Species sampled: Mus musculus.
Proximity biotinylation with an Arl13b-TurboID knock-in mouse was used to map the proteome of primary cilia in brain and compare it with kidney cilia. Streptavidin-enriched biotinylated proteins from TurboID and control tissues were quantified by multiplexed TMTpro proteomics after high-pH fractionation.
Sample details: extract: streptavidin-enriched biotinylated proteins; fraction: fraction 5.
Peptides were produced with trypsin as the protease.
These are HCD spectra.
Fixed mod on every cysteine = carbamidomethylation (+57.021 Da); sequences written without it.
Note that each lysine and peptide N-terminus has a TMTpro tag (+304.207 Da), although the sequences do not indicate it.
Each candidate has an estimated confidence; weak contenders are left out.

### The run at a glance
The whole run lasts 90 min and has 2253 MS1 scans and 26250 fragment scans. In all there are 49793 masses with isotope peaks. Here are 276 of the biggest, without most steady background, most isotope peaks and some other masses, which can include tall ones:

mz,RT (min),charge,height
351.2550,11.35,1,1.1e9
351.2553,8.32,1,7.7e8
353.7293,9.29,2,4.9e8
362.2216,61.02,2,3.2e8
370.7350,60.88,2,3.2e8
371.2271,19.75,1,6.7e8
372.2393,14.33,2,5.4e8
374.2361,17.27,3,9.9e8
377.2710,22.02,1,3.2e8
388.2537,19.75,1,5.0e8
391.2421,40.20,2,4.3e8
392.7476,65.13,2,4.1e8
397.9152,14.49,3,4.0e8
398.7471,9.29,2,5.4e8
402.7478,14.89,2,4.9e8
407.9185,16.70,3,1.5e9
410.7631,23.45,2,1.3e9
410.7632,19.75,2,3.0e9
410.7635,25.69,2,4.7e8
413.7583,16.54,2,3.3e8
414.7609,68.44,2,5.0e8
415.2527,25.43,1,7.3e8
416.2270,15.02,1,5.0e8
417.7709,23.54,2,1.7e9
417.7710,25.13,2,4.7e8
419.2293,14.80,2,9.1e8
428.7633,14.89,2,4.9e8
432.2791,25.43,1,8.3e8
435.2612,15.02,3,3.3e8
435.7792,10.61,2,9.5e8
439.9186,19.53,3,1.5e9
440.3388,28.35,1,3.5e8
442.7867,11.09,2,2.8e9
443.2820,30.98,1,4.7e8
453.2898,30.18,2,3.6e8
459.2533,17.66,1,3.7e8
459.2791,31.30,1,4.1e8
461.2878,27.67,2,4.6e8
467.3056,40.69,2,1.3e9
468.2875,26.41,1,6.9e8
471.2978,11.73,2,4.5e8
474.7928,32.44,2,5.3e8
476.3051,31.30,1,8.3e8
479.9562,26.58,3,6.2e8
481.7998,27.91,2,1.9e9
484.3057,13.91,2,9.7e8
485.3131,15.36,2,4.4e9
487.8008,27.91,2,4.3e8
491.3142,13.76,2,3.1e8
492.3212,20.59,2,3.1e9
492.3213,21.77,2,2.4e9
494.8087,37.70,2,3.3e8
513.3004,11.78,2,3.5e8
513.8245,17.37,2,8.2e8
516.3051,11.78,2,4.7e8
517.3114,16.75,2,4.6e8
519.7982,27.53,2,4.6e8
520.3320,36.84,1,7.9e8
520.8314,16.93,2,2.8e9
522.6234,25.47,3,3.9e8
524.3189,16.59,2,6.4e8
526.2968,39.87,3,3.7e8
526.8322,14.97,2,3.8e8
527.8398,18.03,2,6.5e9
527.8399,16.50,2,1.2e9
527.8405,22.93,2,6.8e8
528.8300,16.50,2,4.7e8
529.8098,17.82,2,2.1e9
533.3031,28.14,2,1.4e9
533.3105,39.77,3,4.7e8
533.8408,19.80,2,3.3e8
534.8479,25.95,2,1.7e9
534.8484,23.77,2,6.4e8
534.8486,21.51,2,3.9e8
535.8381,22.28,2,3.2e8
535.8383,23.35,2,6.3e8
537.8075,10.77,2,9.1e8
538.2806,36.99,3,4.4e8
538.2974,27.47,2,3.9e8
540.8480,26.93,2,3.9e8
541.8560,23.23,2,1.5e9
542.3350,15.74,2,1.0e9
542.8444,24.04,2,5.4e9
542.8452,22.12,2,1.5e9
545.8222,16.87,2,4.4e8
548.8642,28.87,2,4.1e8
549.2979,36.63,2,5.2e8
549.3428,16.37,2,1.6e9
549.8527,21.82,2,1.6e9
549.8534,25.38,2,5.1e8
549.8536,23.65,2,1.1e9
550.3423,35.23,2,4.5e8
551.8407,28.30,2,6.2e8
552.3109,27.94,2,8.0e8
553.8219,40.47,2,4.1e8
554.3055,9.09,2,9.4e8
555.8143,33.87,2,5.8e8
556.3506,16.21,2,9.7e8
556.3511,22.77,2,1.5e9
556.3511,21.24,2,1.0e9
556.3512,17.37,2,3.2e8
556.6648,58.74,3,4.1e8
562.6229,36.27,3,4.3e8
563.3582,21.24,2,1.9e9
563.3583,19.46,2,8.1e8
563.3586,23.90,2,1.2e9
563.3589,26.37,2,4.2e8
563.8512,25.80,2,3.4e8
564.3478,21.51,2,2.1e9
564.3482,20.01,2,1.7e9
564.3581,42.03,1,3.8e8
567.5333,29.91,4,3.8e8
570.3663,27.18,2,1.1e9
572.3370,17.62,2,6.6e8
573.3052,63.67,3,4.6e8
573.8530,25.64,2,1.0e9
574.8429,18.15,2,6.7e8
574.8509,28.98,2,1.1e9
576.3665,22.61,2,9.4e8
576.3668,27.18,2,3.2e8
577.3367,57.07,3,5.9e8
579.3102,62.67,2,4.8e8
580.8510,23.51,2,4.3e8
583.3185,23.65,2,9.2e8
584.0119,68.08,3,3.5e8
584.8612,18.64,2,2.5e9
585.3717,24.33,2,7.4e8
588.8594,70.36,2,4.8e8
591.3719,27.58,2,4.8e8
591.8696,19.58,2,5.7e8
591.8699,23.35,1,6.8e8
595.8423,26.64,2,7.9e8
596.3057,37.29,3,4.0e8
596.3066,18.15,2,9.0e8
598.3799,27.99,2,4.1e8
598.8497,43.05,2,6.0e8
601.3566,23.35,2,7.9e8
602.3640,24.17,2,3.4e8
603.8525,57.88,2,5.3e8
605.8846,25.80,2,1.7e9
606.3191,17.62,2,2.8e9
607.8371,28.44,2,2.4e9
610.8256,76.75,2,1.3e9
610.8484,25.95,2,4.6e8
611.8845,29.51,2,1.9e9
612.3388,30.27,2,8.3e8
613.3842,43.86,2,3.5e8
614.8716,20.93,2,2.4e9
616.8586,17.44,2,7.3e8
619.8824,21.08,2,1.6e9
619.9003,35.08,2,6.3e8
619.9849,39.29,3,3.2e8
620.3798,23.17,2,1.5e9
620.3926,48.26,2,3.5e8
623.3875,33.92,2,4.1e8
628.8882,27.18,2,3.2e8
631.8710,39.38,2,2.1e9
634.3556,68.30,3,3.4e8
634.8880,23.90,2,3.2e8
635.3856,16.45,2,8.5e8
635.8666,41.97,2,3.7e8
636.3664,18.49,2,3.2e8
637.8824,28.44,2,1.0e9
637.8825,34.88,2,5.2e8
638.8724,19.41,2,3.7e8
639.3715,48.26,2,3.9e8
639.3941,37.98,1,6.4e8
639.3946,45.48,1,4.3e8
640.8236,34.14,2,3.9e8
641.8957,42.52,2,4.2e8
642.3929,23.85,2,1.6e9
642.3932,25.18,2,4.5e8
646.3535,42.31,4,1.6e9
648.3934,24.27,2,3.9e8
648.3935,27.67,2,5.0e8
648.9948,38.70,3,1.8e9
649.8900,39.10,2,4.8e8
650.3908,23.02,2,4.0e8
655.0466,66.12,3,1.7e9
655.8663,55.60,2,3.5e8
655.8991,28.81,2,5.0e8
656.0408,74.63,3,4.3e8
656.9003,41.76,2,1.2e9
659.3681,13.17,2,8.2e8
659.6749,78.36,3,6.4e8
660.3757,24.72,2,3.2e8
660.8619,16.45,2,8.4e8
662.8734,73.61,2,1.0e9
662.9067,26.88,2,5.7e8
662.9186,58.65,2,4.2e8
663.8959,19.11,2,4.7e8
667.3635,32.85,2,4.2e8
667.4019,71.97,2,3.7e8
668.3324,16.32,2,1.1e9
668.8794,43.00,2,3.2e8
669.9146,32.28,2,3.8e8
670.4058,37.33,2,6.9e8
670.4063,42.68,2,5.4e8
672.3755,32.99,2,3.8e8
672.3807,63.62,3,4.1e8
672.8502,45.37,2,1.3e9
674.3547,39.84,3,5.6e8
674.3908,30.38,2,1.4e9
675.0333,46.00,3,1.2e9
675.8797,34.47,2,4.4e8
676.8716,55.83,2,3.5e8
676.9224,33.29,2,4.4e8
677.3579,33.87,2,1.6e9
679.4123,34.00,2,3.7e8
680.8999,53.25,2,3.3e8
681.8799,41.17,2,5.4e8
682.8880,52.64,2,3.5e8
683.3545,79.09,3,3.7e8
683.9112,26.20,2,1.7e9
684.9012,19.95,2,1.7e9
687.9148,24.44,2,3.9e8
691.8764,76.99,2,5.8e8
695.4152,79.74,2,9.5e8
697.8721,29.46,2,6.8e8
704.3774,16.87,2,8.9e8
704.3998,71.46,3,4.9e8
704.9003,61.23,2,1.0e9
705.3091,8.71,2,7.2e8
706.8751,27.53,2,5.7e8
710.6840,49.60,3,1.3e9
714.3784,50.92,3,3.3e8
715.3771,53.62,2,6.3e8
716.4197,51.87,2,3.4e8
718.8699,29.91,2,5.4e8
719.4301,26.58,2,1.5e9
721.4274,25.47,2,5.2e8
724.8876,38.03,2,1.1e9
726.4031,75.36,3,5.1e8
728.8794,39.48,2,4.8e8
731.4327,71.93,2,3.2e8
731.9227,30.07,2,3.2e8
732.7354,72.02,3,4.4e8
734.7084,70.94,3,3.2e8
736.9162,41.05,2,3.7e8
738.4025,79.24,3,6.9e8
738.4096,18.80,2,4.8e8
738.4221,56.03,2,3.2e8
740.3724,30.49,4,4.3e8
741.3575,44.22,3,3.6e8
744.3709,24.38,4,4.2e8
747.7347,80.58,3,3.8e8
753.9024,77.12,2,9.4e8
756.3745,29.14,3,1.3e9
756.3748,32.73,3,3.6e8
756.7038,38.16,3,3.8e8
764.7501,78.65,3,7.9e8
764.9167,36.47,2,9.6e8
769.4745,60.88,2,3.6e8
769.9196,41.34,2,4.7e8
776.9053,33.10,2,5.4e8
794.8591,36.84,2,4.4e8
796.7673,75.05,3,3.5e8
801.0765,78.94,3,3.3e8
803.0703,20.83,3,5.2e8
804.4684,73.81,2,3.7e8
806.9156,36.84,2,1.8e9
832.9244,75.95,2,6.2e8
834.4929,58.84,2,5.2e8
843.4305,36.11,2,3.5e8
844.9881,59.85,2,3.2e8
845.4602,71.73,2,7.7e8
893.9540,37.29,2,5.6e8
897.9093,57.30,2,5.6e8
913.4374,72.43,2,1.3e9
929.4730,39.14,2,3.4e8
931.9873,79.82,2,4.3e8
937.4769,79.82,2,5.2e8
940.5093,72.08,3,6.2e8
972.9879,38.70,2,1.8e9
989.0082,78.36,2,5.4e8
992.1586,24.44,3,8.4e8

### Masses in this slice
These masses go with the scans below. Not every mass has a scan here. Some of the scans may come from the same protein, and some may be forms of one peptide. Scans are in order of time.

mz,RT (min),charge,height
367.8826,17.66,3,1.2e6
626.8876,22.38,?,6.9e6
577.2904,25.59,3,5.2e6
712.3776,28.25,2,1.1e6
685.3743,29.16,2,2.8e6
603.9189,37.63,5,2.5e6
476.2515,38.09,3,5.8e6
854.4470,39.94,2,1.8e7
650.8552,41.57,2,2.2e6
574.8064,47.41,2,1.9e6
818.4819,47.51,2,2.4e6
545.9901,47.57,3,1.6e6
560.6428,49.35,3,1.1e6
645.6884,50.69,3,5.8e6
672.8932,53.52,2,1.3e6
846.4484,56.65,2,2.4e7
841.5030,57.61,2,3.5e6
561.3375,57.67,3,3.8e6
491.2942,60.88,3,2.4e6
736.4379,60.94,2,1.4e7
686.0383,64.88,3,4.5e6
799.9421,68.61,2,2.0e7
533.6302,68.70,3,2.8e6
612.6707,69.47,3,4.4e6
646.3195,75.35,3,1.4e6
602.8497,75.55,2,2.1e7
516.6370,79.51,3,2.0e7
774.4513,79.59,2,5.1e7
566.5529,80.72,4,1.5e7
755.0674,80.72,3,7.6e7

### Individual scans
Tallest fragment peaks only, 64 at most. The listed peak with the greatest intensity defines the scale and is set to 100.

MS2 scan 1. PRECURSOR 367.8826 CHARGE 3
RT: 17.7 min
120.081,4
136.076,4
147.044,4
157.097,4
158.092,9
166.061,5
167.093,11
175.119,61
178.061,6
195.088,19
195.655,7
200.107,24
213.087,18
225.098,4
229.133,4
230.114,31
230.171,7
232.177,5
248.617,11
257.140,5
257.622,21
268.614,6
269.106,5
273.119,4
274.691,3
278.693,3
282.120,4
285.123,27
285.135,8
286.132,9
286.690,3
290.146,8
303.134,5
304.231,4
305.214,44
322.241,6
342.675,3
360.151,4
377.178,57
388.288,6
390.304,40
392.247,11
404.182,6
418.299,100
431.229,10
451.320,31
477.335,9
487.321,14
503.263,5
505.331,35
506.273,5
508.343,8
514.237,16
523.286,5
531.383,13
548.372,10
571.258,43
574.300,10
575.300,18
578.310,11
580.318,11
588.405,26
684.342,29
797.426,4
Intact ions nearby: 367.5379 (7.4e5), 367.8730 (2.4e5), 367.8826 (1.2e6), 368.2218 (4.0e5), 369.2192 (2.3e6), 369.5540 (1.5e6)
Shortlist:
1. ILGHSDR: near certain, 99%
What each peak is:
175.12  y(1)
290.15  y(2)
377.18  y(3)
514.24  y(4)
257.62  y(4)^2
571.26  y(5)
286.13  y(5)^2
684.34  y(6)
342.68  y(6)^2
418.30  b(1)
531.38  b(2)
588.41  b(3)
158.09  y(1)-NH3
273.12  y(2)-NH3
360.15  y(3)-NH3
248.62  y(4)-H2O^2
390.30  a(1)
167.09  internal GH-CO
195.09  internal GH
225.10  internal HS
282.12  internal GHS
305.21  cleaved tag

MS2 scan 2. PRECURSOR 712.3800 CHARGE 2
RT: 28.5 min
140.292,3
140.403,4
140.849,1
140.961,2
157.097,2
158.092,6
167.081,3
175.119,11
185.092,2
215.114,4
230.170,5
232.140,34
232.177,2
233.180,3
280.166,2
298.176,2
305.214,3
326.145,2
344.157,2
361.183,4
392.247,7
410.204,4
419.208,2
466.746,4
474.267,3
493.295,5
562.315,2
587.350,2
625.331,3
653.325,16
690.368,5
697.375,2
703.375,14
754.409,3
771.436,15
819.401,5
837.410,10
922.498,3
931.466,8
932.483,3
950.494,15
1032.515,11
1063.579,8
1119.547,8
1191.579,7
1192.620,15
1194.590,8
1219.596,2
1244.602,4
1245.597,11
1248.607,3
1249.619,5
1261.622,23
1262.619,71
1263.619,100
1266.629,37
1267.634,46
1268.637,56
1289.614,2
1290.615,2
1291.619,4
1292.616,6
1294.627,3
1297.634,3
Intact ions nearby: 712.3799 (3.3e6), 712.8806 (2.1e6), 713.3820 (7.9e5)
Shortlist:
1. STCPSLIEGR: near certain, 99%
What each peak is:
175.12  y(1)
232.14  y(2)
361.18  y(3)
474.27  y(4)
587.35  y(5)
771.44  y(7)
931.47  y(8)
1032.52  y(9)
392.25  b(1)
493.30  b(2)
653.33  b(3)
837.41  b(5)
950.49  b(6)
1063.58  b(7)
1192.62  b(8)
158.09  y(1)-NH3
215.11  y(2)-NH3
344.16  y(3)-NH3
754.41  y(7)-NH3
819.40  b(5)-H2O
932.48  b(6)-H2O
625.33  a(3)
922.50  a(6)
703.38  p-H2O^2
280.17  internal PSL-H2O
298.18  internal PSL
305.21  cleaved tag

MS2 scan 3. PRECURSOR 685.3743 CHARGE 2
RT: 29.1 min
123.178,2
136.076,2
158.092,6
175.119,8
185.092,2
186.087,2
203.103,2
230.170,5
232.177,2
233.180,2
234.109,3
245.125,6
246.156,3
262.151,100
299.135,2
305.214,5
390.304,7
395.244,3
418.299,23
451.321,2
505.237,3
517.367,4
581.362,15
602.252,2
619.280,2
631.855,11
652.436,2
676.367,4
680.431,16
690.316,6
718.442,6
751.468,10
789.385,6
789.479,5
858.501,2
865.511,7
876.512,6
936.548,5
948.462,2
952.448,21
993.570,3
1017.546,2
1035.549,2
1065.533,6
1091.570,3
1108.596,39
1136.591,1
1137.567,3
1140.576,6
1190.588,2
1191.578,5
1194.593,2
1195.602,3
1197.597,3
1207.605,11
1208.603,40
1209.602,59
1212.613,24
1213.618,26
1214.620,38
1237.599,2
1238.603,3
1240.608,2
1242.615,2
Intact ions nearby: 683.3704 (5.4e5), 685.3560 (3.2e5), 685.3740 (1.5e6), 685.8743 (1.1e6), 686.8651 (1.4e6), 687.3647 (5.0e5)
Shortlist:
1. LYVANAGDSR: near certain, 99%
What each peak is:
175.12  y(1)
262.15  y(2)
505.24  y(5)
619.28  y(6)
690.32  y(7)
789.39  y(8)
952.45  y(9)
418.30  b(1)
581.36  b(2)
680.43  b(3)
751.47  b(4)
865.51  b(5)
936.55  b(6)
993.57  b(7)
1108.60  b(8)
158.09  y(1)-NH3
245.13  y(2)-NH3
602.25  y(6)-NH3
1091.57  b(8)-NH3
390.30  a(1)
652.44  a(3)
676.37  p-H2O^2
186.09  internal AN
136.08  imm Y
305.21  cleaved tag

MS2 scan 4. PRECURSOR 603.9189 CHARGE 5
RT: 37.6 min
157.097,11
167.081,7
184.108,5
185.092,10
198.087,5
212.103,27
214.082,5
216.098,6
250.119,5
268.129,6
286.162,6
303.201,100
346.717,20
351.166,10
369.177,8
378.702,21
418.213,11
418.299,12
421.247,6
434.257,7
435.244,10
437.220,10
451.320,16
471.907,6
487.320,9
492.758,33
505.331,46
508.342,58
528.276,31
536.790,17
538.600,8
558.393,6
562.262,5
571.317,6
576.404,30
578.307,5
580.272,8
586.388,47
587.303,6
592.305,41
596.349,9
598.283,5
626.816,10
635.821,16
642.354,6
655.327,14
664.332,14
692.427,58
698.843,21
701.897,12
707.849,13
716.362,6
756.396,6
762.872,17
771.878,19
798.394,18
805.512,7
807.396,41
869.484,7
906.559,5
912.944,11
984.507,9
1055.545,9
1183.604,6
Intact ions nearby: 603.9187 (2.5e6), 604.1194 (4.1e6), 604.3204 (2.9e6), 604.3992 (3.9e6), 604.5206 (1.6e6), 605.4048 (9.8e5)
Shortlist:
1. EHANIDAQSGSQAPNPSTTISPGK: near certain, 99%
What each peak is:
451.32  y(1)
508.34  y(2)
303.20  y(3)^2
692.43  y(4)
346.72  y(4)^2
805.51  y(5)
906.56  y(6)
596.35  y(9)^2
701.90  y(11)^2
434.26  b(1)
571.32  b(2)
286.16  b(2)^2
642.35  b(3)
756.40  b(4)
378.70  b(4)^2
869.48  b(5)
435.24  b(5)^2
984.51  b(6)
492.76  b(6)^2
1055.55  b(7)
528.28  b(7)^2
1183.60  b(8)
592.31  b(8)^2
635.82  b(9)^2
664.33  b(10)^2
707.85  b(11)^2
771.88  b(12)^2
807.40  b(13)^2
912.94  b(15)^2
626.82  b(9)-H2O^2
655.33  b(10)-H2O^2
698.84  b(11)-H2O^2
762.87  b(12)-H2O^2
798.39  b(13)-H2O^2
157.10  internal PS-CO
167.08  internal PS-H2O
184.11  internal PN-CO
185.09  internal PS
198.09  internal QS-H2O
212.10  internal PN
216.10  internal QS
587.30  internal PSTTIS
598.28  internal PNPSTT

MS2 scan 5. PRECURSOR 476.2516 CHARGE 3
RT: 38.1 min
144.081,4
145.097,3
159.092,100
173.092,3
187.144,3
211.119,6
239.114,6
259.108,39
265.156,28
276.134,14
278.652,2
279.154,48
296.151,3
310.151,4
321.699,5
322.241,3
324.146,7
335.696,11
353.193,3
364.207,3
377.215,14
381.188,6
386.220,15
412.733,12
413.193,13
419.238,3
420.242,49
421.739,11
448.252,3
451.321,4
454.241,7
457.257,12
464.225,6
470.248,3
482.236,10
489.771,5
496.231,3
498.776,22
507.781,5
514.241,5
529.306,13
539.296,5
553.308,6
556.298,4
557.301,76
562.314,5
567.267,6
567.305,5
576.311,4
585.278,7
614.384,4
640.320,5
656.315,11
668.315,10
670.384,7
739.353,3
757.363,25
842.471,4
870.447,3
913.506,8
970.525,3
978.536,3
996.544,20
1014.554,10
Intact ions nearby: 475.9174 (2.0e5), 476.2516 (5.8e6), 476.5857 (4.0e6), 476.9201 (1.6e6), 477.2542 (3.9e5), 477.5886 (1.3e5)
Shortlist:
1. DHLTAATHWA: near certain, 99%
What each peak is:
276.13  y(2)
413.19  y(3)
514.24  y(4)
585.28  y(5)
656.32  y(6)
757.36  y(7)
870.45  y(8)
420.24  b(1)
557.30  b(2)
279.15  b(2)^2
670.38  b(3)
335.70  b(3)^2
386.22  b(4)^2
842.47  b(5)
421.74  b(5)^2
913.51  b(6)
457.26  b(6)^2
1014.55  b(7)
507.78  b(7)^2
576.31  b(8)^2
496.23  y(4)-H2O
567.27  y(5)-H2O
739.35  y(7)-H2O
377.22  b(4)-H2O^2
412.73  b(5)-H2O^2
448.25  b(6)-H2O^2
996.54  b(7)-H2O
498.78  b(7)-H2O^2
567.31  b(8)-H2O^2
529.31  a(2)
470.25  p-H2O^3
145.10  internal TA-CO
173.09  internal TA
211.12  internal TH-CO
239.11  internal TH
296.15  internal HW-CO
310.15  internal ATH
324.15  internal HW
381.19  internal AATH
159.09  imm W

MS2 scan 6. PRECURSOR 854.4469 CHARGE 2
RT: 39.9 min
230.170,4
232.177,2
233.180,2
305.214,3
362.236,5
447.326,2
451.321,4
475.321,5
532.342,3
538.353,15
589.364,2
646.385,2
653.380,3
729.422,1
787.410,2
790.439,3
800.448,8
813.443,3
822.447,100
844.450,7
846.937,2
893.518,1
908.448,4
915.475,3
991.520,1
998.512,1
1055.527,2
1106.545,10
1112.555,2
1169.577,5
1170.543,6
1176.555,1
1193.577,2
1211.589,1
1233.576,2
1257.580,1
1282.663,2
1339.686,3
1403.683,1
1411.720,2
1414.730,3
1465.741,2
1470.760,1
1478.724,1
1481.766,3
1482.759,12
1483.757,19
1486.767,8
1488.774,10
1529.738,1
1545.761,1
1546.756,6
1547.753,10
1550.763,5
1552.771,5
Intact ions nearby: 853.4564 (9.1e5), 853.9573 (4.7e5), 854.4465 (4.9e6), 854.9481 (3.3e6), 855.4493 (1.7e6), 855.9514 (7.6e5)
Shortlist:
1. GLGGGM(+15.99)DFDSK: near certain, 99%
What each peak is:
451.32  y(1)
538.35  y(2)
653.38  y(3)
800.45  y(4)
915.48  y(5)
1176.56  y(8)
1233.58  y(9)
362.24  b(1)
475.32  b(2)
532.34  b(3)
589.36  b(4)
646.39  b(5)
908.45  b(7)
1170.54  b(9)
1257.58  b(10)
998.51  y(6)-CH4SO
1112.56  y(8)-CH4SO
1169.58  y(9)-CH4SO
1282.66  y(10)-CH4SO
729.42  b(6)-CH4SO
844.45  b(7)-CH4SO
991.52  b(8)-CH4SO
1106.55  b(9)-CH4SO
1193.58  b(10)-CH4SO
447.33  a(2)
822.45  p-CH4SO^2
305.21  cleaved tag

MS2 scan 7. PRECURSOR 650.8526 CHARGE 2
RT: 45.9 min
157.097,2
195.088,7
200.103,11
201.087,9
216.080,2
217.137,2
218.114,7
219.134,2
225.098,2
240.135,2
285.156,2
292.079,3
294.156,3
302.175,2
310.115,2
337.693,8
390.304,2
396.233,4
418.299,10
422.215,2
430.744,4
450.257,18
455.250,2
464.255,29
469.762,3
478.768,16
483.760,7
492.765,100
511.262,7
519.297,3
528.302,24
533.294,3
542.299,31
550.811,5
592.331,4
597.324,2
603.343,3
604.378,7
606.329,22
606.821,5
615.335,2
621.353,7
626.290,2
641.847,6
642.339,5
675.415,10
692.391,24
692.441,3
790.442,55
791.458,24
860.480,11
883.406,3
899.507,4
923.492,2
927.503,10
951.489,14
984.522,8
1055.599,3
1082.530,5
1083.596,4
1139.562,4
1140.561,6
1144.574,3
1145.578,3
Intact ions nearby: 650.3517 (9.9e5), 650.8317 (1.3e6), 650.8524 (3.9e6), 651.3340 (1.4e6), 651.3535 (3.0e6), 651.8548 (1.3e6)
Shortlist:
1. LWADHGVQA: near certain, 99%
What each peak is:
218.11  y(2)
511.26  y(5)
626.29  y(6)
883.41  y(8)
418.30  b(1)
604.38  b(2)
675.42  b(3)
790.44  b(4)
927.50  b(5)
464.26  b(5)^2
984.52  b(6)
492.77  b(6)^2
1083.60  b(7)
542.30  b(7)^2
606.33  b(8)^2
200.10  y(2)-H2O
201.09  y(2)-NH3
455.25  b(5)-H2O^2
483.76  b(6)-H2O^2
533.29  b(7)-H2O^2
597.32  b(8)-H2O^2
390.30  a(1)
899.51  a(5)
1055.60  a(7)
641.85  p-H2O^2
642.34  p-NH3^2
157.10  internal GV
195.09  internal HG
285.16  internal GVQ
294.16  internal HGV
310.12  internal DHG
422.22  internal HGVQ

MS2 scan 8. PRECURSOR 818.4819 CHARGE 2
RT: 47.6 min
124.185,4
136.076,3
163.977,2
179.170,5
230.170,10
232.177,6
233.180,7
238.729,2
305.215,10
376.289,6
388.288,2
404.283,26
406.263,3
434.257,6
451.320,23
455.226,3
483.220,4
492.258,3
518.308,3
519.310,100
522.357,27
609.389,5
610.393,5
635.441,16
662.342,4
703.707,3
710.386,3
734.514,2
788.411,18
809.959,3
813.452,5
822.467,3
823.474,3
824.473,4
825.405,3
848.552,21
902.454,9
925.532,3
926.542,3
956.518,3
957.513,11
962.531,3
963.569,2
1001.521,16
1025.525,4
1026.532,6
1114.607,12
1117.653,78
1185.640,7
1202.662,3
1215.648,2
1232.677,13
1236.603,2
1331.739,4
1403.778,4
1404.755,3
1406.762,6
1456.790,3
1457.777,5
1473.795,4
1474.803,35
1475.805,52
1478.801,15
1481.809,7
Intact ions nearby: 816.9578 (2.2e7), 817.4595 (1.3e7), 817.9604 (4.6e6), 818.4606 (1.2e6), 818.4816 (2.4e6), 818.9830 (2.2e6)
Shortlist:
1. VDPGDNVIAK: near certain, 99%
What each peak is:
451.32  y(1)
522.36  y(2)
635.44  y(3)
734.51  y(4)
848.55  y(5)
1117.65  y(8)
1232.68  y(9)
404.28  b(1)
519.31  b(2)
788.41  b(5)
902.45  b(6)
1001.52  b(7)
1114.61  b(8)
1185.64  b(9)
1215.65  y(9)-NH3
376.29  a(1)
483.22  internal PGDNV
305.22  cleaved tag

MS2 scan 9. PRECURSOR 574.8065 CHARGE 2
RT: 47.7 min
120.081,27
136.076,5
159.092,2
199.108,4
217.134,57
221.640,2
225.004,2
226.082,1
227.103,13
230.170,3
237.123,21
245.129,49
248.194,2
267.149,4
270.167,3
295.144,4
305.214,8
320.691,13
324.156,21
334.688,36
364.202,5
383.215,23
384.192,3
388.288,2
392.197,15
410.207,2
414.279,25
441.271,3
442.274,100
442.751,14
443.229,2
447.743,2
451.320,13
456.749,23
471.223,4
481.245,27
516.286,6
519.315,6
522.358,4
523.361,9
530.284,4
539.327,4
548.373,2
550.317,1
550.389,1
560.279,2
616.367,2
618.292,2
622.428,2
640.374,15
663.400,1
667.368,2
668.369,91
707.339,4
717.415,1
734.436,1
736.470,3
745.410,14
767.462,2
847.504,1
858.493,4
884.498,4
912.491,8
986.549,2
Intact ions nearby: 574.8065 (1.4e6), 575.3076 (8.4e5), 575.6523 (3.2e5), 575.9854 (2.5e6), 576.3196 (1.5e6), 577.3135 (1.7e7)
Shortlist:
1. HPEPFFA: near certain, 98%
What each peak is:
237.12  y(2)
384.19  y(3)
481.25  y(4)
707.34  y(6)
442.27  b(1)
539.33  b(2)
668.37  b(3)
383.22  b(4)^2
912.49  b(5)
456.75  b(5)^2
530.28  b(6)^2
447.74  b(5)-H2O^2
414.28  a(1)
640.37  a(3)
884.50  a(5)
199.11  internal PE-CO
217.13  internal PF-CO
227.10  internal PE
245.13  internal PF
267.15  internal FF-CO
295.14  internal FF
324.16  internal PEP
392.20  internal PFF
471.22  internal PEPF
618.29  internal PEPFF
120.08  imm F
305.21  cleaved tag

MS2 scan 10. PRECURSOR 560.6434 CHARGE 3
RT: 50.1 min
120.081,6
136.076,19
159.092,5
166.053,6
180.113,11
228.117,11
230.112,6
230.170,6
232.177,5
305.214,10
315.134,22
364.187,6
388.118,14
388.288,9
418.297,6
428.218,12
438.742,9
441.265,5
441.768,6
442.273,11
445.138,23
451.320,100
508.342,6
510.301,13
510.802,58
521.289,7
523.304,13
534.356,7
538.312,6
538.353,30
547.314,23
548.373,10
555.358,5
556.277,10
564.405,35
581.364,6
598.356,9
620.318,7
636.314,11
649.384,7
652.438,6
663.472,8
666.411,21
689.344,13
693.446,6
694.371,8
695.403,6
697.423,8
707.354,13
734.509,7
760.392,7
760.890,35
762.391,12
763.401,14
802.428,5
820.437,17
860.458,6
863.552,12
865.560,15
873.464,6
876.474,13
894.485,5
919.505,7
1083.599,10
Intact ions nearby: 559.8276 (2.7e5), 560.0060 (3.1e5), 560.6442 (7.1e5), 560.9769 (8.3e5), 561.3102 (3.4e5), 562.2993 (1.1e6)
Shortlist:
1. DAESLVYM(+15.99)K: near certain, 99%
What each peak is:
451.32  y(1)
598.36  y(2)
620.32  b(3)
707.35  b(4)
820.44  b(5)
919.51  b(6)
534.36  y(2)-CH4SO
697.42  y(3)-CH4SO
689.34  b(4)-H2O
802.43  b(5)-H2O
136.08  imm Y
305.21  cleaved tag

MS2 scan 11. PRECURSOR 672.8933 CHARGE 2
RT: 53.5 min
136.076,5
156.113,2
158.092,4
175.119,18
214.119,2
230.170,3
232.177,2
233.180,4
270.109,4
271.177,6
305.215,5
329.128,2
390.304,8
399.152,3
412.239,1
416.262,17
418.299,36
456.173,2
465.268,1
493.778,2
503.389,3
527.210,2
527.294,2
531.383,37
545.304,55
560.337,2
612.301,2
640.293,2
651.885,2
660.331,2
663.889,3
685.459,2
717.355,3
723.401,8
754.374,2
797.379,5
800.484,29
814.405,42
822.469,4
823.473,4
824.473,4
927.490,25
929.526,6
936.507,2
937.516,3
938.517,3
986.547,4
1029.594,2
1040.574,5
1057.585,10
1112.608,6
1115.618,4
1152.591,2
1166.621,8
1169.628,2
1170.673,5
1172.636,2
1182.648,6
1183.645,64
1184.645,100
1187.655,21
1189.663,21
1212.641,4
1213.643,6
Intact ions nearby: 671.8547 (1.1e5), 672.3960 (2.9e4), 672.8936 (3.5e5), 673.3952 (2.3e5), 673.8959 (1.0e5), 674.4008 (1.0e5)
Shortlist:
1. LLPGDEGALR: near certain, 99%
What each peak is:
175.12  y(1)
416.26  y(4)
545.30  y(5)
660.33  y(6)
717.36  y(7)
814.41  y(8)
927.49  y(9)
418.30  b(1)
531.38  b(2)
685.46  b(4)
800.48  b(5)
929.53  b(6)
986.55  b(7)
1057.59  b(8)
1170.67  b(9)
158.09  y(1)-NH3
271.18  y(2)-NH3
527.29  y(5)-H2O
797.38  y(8)-NH3
390.30  a(1)
503.39  a(2)
1029.59  a(8)
663.89  p-H2O^2
270.11  internal PGD
399.15  internal PGDE
456.17  internal PGDEG
527.21  internal PGDEGA
305.22  cleaved tag

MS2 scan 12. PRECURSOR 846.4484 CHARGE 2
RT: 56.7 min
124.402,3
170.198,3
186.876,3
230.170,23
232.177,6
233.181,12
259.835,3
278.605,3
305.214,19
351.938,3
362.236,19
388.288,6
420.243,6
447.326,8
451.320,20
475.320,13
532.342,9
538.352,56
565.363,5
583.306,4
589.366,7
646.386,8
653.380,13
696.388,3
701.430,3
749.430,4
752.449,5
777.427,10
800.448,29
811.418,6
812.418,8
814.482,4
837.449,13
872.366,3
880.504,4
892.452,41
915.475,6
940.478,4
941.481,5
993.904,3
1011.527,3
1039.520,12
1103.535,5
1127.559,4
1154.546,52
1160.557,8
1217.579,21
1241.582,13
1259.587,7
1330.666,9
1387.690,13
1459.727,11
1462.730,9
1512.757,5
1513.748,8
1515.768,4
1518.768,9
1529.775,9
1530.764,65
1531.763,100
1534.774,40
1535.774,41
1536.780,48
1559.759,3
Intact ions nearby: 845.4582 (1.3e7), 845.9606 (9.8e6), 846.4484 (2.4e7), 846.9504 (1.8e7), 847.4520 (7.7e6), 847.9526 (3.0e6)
Relative to scan 6, the neutral mass is about 16.00 Da lighter. Recurring here: that scan's b(3), b(4), b(5), y(1), y(2), y(3), y(4) and y(5). Moved by the same mass: scan 6's b(7) to 892.45, b(9) to 1154.55, b(10) to 1241.58, y(8) to 1160.56, y(9) to 1217.58.
Shortlist:
1. GLGGGMDFDSK: near certain, 99%
What each peak is:
451.32  y(1)
538.35  y(2)
653.38  y(3)
800.45  y(4)
915.48  y(5)
1103.54  y(7)
1160.56  y(8)
1217.58  y(9)
1330.67  y(10)
362.24  b(1)
475.32  b(2)
532.34  b(3)
589.37  b(4)
646.39  b(5)
777.43  b(6)
892.45  b(7)
1039.52  b(8)
1154.55  b(9)
1241.58  b(10)
447.33  a(2)
749.43  a(6)
1011.53  a(8)
837.45  p-H2O^2
305.21  cleaved tag

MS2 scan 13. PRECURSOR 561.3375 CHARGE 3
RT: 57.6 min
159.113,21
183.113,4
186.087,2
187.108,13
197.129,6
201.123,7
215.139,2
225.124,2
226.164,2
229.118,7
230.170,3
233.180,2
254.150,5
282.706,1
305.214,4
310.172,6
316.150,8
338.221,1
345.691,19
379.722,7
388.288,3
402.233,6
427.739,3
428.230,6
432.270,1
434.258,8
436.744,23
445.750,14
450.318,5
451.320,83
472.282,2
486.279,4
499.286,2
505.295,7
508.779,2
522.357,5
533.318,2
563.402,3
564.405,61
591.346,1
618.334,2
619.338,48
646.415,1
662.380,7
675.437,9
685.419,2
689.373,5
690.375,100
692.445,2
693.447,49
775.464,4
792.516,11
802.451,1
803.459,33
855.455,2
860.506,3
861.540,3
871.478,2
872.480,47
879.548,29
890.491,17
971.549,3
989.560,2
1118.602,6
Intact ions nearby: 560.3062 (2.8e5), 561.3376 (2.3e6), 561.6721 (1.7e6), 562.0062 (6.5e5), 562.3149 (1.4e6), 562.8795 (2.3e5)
Shortlist:
1. EANAISVELK: near certain, 99%
What each peak is:
451.32  y(1)
226.16  y(1)^2
564.41  y(2)
282.71  y(2)^2
693.45  y(3)
792.52  y(4)
879.55  y(5)
434.26  b(1)
505.30  b(2)
619.34  b(3)
690.38  b(4)
803.46  b(5)
890.49  b(6)
989.56  b(7)
1118.60  b(8)
675.44  y(3)-H2O
338.22  y(3)-H2O^2
861.54  y(5)-H2O
872.48  b(6)-H2O
971.55  b(7)-H2O
591.35  a(3)
662.38  a(4)
775.46  a(5)
159.11  internal SV-CO
183.11  internal IS-H2O
186.09  internal AN
187.11  internal SV
201.12  internal IS
229.12  internal VE
316.15  internal SVE
305.21  cleaved tag

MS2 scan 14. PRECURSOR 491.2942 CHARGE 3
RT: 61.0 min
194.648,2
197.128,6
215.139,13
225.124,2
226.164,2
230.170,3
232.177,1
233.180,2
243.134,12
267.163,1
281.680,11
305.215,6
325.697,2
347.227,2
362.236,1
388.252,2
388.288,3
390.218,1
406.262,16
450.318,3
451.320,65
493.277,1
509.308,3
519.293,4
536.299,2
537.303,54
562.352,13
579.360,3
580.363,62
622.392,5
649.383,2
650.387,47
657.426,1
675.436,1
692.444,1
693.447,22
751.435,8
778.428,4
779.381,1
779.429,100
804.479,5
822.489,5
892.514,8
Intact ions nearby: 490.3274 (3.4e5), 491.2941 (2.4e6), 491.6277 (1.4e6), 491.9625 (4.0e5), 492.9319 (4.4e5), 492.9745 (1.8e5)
Shortlist:
1. TMLELEK: near certain, 99%
What each peak is:
451.32  y(1)
226.16  y(1)^2
580.36  y(2)
693.45  y(3)
347.23  y(3)^2
822.49  y(4)
406.26  b(1)
537.30  b(2)
650.39  b(3)
779.43  b(4)
892.51  b(5)
562.35  y(2)-H2O
281.68  y(2)-H2O^2
675.44  y(3)-H2O
804.48  y(4)-H2O
519.29  b(2)-H2O
509.31  a(2)
622.39  a(3)
751.44  a(4)
215.14  internal LE-CO
225.12  internal LE-H2O
243.13  internal LE
305.22  cleaved tag

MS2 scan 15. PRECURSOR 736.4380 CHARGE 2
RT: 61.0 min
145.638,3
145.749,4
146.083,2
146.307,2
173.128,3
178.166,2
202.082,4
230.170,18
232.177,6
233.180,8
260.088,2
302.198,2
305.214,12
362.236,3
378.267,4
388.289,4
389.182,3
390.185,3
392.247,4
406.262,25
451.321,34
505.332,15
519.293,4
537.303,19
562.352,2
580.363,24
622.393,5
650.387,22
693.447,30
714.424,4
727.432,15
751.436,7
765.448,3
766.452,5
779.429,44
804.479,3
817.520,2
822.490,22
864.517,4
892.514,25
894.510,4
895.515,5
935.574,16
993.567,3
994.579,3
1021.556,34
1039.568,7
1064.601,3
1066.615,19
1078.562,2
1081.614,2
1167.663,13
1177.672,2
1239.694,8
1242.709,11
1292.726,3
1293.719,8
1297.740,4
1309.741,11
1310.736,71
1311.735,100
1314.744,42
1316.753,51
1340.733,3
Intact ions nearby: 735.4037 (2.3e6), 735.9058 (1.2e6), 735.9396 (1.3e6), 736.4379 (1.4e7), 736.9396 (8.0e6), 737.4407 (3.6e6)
Same neutral mass as scan 14, in a different charge state and at about the same time. Recurring here: that scan's b(2), b(3), b(4), b(5), y(1), y(2), y(3) and y(4).
Shortlist:
1. TMLELEK: near certain, 99%
What each peak is:
451.32  y(1)
580.36  y(2)
693.45  y(3)
822.49  y(4)
935.57  y(5)
1066.62  y(6)
406.26  b(1)
537.30  b(2)
650.39  b(3)
779.43  b(4)
892.51  b(5)
1021.56  b(6)
562.35  y(2)-H2O
804.48  y(4)-H2O
519.29  b(2)-H2O
378.27  a(1)
622.39  a(3)
751.44  a(4)
864.52  a(5)
993.57  a(6)
727.43  p-H2O^2
305.21  cleaved tag
994.58  a(6) 13C

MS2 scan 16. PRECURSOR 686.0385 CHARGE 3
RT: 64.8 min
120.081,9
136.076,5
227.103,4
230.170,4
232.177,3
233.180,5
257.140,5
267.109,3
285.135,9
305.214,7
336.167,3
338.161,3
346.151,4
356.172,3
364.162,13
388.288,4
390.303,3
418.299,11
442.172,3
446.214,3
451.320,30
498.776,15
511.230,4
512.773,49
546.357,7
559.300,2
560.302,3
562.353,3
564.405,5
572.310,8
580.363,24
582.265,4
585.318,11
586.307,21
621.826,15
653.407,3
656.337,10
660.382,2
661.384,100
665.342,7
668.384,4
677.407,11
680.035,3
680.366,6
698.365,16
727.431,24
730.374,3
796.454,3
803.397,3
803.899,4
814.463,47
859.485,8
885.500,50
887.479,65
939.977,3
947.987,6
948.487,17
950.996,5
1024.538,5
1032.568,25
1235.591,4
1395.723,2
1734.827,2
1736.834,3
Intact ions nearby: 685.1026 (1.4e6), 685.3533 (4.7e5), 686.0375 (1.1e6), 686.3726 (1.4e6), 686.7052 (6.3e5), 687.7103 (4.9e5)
Shortlist:
1. LQDPEHFASFEK: near certain, 99%
What each peak is:
451.32  y(1)
580.36  y(2)
727.43  y(3)
814.46  y(4)
885.50  y(5)
1032.57  y(6)
585.32  y(7)^2
1395.72  y(9)
698.37  y(9)^2
418.30  b(1)
546.36  b(2)
661.38  b(3)
887.48  b(5)
1024.54  b(6)
512.77  b(6)^2
586.31  b(7)^2
621.83  b(8)^2
665.34  b(9)^2
803.40  b(11)^2
562.35  y(2)-H2O
796.45  y(4)-H2O
656.34  b(9)-H2O^2
390.30  a(1)
859.49  a(5)
680.04  p-H2O^3
680.37  p-NH3^3
227.10  internal PE
257.14  internal HF-CO
267.11  internal EH
285.14  internal HF
346.15  internal PEH-H2O
356.17  internal HFA
364.16  internal PEH
511.23  internal PEHF
582.27  internal PEHFA
120.08  imm F
305.21  cleaved tag
803.90  b(11)^2 13C

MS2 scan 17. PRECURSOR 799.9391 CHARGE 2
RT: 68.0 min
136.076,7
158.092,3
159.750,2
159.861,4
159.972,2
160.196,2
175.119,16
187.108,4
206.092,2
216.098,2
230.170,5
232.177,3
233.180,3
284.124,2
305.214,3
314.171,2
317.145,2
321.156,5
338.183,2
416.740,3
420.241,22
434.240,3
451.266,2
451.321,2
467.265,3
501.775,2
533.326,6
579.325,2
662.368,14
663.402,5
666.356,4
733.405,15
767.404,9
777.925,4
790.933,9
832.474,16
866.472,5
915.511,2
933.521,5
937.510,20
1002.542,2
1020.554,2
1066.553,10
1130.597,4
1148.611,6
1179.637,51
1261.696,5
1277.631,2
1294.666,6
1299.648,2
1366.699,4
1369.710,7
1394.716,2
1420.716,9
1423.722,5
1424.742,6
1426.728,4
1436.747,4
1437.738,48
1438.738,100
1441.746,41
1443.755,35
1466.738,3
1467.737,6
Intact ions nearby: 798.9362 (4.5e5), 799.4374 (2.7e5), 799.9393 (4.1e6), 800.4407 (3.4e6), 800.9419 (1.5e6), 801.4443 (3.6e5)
Shortlist:
1. DLEAVTSQLYR: near certain, 99%
What each peak is:
175.12  y(1)
338.18  y(2)
451.27  y(3)
579.33  y(4)
666.36  y(5)
767.40  y(6)
866.47  y(7)
937.51  y(8)
1066.55  y(9)
1179.64  y(10)
420.24  b(1)
533.33  b(2)
662.37  b(3)
733.41  b(4)
832.47  b(5)
933.52  b(6)
1020.55  b(7)
1148.61  b(8)
1261.70  b(9)
158.09  y(1)-NH3
321.16  y(2)-NH3
434.24  y(3)-NH3
915.51  b(6)-H2O
1002.54  b(7)-H2O
1130.60  b(8)-H2O
790.93  p-H2O^2
216.10  internal SQ
314.17  internal LEA
317.15  internal TSQ
136.08  imm Y
305.21  cleaved tag

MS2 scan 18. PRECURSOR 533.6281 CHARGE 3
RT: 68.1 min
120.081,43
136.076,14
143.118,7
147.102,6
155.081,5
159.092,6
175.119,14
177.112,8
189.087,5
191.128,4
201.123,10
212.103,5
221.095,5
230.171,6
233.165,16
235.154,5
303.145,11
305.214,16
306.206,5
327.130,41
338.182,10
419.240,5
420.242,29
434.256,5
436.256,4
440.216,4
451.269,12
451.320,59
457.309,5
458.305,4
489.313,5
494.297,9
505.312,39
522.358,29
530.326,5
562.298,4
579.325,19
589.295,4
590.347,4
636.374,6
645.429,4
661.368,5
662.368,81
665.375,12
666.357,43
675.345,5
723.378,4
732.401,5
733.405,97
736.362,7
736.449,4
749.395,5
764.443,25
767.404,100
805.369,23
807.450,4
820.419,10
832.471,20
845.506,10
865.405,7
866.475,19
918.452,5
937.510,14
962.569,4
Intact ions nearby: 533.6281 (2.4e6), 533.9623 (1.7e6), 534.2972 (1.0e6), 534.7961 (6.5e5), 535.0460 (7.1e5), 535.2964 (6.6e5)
The same neutral mass as scan 17, at another charge and at about the same time. Recurring here: that scan's y(1), y(2), y(3), y(4), y(5), y(6), y(7) and y(8).
Shortlist:
1. DLEAVTSQLYR: near certain, 99%
What each peak is:
175.12  y(1)
338.18  y(2)
451.27  y(3)
579.33  y(4)
666.36  y(5)
767.40  y(6)
866.48  y(7)
937.51  y(8)
420.24  b(1)
662.37  b(3)
733.41  b(4)
832.47  b(5)
562.30  y(4)-NH3
749.40  y(6)-H2O
189.09  internal TS
201.12  internal VT
136.08  imm Y
305.21  cleaved tag

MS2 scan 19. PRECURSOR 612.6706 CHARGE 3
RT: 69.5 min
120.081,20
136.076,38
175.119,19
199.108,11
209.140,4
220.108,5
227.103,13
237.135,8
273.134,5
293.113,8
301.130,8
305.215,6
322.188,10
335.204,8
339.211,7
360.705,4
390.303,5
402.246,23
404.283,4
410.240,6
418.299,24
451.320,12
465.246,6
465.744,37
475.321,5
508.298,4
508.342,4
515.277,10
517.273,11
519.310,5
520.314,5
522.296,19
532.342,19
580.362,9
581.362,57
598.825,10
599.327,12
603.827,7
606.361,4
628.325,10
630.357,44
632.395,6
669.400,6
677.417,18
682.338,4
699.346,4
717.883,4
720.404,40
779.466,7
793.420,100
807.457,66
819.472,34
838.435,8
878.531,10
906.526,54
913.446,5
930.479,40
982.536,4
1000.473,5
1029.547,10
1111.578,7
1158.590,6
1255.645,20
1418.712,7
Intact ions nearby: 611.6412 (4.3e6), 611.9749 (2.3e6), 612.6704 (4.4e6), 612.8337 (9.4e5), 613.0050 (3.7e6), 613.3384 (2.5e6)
Shortlist:
1. LYPEVHYLDNIR: near certain, 99%
What each peak is:
175.12  y(1)
402.25  y(3)
517.27  y(4)
630.36  y(5)
793.42  y(6)
930.48  y(7)
465.74  y(7)^2
1029.55  y(8)
515.28  y(8)^2
1158.59  y(9)
1255.65  y(10)
628.33  y(10)^2
1418.71  y(11)
418.30  b(1)
581.36  b(2)
807.46  b(4)
906.53  b(5)
522.30  b(6)^2
603.83  b(7)^2
717.88  b(9)^2
913.45  y(7)-NH3
390.30  a(1)
779.47  a(4)
878.53  a(5)
199.11  internal PE-CO
209.14  internal VH-CO
227.10  internal PE
237.14  internal VH
273.13  internal HY-CO
301.13  internal HY
136.08  imm Y
305.22  cleaved tag

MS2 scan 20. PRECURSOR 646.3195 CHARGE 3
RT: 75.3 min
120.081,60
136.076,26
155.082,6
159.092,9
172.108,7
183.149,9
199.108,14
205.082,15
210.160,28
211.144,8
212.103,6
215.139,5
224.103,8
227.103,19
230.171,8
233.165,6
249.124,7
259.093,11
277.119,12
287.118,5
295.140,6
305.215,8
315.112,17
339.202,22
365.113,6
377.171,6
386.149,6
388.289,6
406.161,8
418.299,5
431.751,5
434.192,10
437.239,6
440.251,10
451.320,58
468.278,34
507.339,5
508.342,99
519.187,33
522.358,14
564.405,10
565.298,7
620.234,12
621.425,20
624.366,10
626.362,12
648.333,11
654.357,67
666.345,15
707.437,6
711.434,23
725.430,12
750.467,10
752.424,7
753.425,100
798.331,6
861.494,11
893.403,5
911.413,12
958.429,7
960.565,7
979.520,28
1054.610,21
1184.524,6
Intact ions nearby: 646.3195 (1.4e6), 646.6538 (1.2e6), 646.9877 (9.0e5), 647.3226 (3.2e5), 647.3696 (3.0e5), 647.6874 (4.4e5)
Shortlist:
1. YWVPEPLQTPGCAD: near certain, 99%
What each peak is:
205.08  y(2)
365.11  y(3)
519.19  y(5)
620.23  y(6)
958.43  y(9)
1184.52  y(11)
468.28  b(1)
654.36  b(2)
753.43  b(3)
979.52  b(5)
626.36  a(2)
725.43  a(3)
315.11  internal PGC
339.20  internal PLQ
386.15  internal PGCA
437.24  internal PEPL
440.25  internal PLQT
565.30  internal PEPLQ
666.35  internal PEPLQT
136.08  imm Y
159.09  imm W
305.22  cleaved tag

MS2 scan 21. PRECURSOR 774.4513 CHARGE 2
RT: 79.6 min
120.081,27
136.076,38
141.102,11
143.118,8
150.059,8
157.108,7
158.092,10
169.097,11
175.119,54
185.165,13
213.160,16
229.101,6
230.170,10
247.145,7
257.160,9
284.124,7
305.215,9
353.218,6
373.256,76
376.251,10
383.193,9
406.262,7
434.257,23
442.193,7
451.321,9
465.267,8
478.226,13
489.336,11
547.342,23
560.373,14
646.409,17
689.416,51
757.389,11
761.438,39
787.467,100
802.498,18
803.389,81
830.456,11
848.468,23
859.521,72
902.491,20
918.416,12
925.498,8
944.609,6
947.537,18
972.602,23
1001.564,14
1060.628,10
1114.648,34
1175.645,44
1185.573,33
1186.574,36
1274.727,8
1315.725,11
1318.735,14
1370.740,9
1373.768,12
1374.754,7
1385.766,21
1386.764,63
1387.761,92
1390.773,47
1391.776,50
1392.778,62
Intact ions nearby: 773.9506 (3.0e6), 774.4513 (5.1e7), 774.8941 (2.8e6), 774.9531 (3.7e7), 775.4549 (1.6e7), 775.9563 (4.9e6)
Shortlist:
1. ELVDSVLDVVR: near certain, 99%
What each peak is:
175.12  y(1)
373.26  y(3)
787.47  y(7)
902.49  y(8)
1001.56  y(9)
1114.65  y(10)
434.26  b(1)
547.34  b(2)
646.41  b(3)
761.44  b(4)
848.47  b(5)
947.54  b(6)
1060.63  b(7)
1175.65  b(8)
1274.73  b(9)
157.11  y(1)-H2O
158.09  y(1)-NH3
257.16  y(2)-NH3
830.46  b(5)-H2O
406.26  a(1)
305.22  cleaved tag

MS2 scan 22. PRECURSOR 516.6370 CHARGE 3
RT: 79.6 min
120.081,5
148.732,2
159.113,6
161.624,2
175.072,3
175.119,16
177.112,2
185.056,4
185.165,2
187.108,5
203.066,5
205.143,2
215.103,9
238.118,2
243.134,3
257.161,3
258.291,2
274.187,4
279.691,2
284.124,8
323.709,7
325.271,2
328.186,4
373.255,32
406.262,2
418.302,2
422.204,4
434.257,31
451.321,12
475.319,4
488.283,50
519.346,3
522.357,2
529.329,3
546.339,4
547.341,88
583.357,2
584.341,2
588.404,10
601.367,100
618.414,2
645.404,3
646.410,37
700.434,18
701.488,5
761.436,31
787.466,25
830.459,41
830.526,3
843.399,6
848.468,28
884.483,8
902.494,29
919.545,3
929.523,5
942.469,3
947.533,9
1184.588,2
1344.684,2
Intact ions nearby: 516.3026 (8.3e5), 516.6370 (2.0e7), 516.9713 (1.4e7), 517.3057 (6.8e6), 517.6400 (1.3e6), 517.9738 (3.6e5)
Same neutral mass as scan 21, in a different charge state and at about the same time. The peaks in common include scan 21's b(3), b(4), b(5), b(6), y(1), y(3), y(7) and y(8).
Shortlist:
1. ELVDSVLDVVR: near certain, 99%
What each peak is:
175.12  y(1)
274.19  y(2)
373.26  y(3)
488.28  y(4)
601.37  y(5)
700.43  y(6)
787.47  y(7)
902.49  y(8)
434.26  b(1)
547.34  b(2)
646.41  b(3)
761.44  b(4)
848.47  b(5)
947.53  b(6)
257.16  y(2)-NH3
583.36  y(5)-H2O
584.34  y(5)-NH3
884.48  y(8)-H2O
529.33  b(2)-H2O
830.46  b(5)-H2O
929.52  b(6)-H2O
406.26  a(1)
519.35  a(2)
618.41  a(3)
919.55  a(6)
159.11  internal SV-CO
175.07  internal DS-CO
185.06  internal DS-H2O
187.11  internal SV
203.07  internal DS
215.10  internal VD
328.19  internal LVD

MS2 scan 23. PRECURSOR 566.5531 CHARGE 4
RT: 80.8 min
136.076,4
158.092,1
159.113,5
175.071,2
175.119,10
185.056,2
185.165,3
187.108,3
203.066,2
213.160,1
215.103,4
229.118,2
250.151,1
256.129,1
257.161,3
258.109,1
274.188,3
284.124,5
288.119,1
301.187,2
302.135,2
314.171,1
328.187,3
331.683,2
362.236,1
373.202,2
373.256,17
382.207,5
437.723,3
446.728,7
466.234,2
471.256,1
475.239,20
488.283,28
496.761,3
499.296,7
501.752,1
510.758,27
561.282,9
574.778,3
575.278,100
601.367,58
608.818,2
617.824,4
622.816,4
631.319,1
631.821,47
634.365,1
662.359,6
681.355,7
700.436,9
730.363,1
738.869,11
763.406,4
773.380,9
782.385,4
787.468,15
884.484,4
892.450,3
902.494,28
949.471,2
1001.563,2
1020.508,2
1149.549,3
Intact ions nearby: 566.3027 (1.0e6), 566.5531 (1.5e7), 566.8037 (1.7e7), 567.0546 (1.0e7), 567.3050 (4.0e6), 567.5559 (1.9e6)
Against scan 22, the neutral mass is about 715.29 Da heavier. Recurring here: scan 22's y(1), y(2), y(3), y(4), y(5), y(6), y(7) and y(8). Moved by the same mass: scan 22's b(1) to 1149.55 (b(8) here).
Shortlist:
1. GHYTEGAELVDSVLDVVR: near certain, 99%
What each peak is:
175.12  y(1)
274.19  y(2)
373.26  y(3)
488.28  y(4)
601.37  y(5)
301.19  y(5)^2
700.44  y(6)
787.47  y(7)
902.49  y(8)
1001.56  y(9)
362.24  b(1)
499.30  b(2)
250.15  b(2)^2
662.36  b(3)
331.68  b(3)^2
763.41  b(4)
382.21  b(4)^2
892.45  b(5)
446.73  b(5)^2
949.47  b(6)
475.24  b(6)^2
1020.51  b(7)
510.76  b(7)^2
1149.55  b(8)
575.28  b(8)^2
631.82  b(9)^2
681.36  b(10)^2
738.87  b(11)^2
782.39  b(12)^2
158.09  y(1)-NH3
257.16  y(2)-NH3
471.26  y(4)-NH3
884.48  y(8)-H2O
373.20  b(4)-H2O^2
437.72  b(5)-H2O^2
466.23  b(6)-H2O^2
501.75  b(7)-H2O^2
622.82  b(9)-H2O^2
773.38  b(12)-H2O^2
634.37  a(3)
159.11  internal SV-CO
175.07  internal DS-CO
185.06  internal DS-H2O
185.17  internal LV-CO
187.11  internal SV
203.07  internal DS
213.16  internal LV
215.10  internal VD
229.12  internal LD
258.11  internal EGA
284.12  internal VDS-H2O
288.12  internal TEG
302.14  internal VDS
314.17  internal AEL
328.19  internal LVD
136.08  imm Y

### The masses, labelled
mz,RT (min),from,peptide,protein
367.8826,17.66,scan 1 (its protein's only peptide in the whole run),ILGHSDR,Pcdh19 (or a close relative) (rests on one peptide)
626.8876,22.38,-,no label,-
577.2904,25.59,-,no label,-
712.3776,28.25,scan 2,STCPSLIEGR,Kif1a
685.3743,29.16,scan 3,LYVANAGDSR,Ppm1h (or a close relative)
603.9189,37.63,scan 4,EHANIDAQSGSQAPNPSTTISPGK,Sirt2
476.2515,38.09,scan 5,DHLTAATHWA,Ctbp1
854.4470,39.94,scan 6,GLGGGM(+15.99)DFDSK,Sirt2
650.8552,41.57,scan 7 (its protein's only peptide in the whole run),LWADHGVQA,Gnai2 (rests on one peptide)
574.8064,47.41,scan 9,HPEPFFA,Sirt2
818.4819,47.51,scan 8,VDPGDNVIAK,Epg5
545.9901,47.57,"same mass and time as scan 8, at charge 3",VDPGDNVIAK,Epg5
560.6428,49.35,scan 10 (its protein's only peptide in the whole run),DAESLVYM(+15.99)K,Ndufaf7 (rests on one peptide)
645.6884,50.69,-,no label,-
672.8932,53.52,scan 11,LLPGDEGALR,Epg5
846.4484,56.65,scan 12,GLGGGMDFDSK,Sirt2
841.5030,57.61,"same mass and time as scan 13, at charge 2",EANAISVELK,Kif1a (or a close relative)
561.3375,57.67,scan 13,EANAISVELK,Kif1a (or a close relative)
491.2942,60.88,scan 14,TMLELEK,Scrn1
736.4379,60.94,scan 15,TMLELEK,Scrn1
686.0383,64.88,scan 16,LQDPEHFASFEK,Epg5
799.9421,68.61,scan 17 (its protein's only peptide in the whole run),DLEAVTSQLYR,Ccdc167 (rests on one peptide)
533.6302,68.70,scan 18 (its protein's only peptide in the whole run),DLEAVTSQLYR,Ccdc167 (rests on one peptide)
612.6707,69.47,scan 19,LYPEVHYLDNIR,Epg5
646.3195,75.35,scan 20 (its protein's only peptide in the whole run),YWVPEPLQTPGCAD,Mpv17l2 (rests on one peptide)
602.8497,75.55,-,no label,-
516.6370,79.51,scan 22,ELVDSVLDVVR,Tubb4b (or a close relative)
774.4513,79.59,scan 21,ELVDSVLDVVR,Tubb4b (or a close relative)
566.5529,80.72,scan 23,GHYTEGAELVDSVLDVVR,Tubb4b (or a close relative)
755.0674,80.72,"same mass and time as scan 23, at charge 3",GHYTEGAELVDSVLDVVR,Tubb4b (or a close relative)

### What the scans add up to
- Scans 2 and 13: 2 peptides of Kinesin-like protein KIF1A (Kif1a, P33173). These scans cover residues 735-744 and 1511-1520 of its 1695 residues. 1 of the peptides could also come from a close relative.
- Scans 4, 6, 9 and 12: 3 peptides of NAD-dependent protein deacetylase sirtuin-2 (Sirt2, Q8VDQ8). These scans cover residues 127-133, 302-312 and 348-371 of its 389 residues.
- Scans 8, 11, 16 and 19: 4 peptides of Ectopic P granules protein 5 homolog (Epg5, Q80TA9). These scans cover residues 119-128, 746-757, 2012-2021 and 2561-2572 of its 2572 residues.
- Scans 21, 22 and 23: 2 peptides of Tubulin beta-4B chain (Tubb4b, P68372). These scans cover residues 104-121 of its 445 residues. Each could also come from a close relative.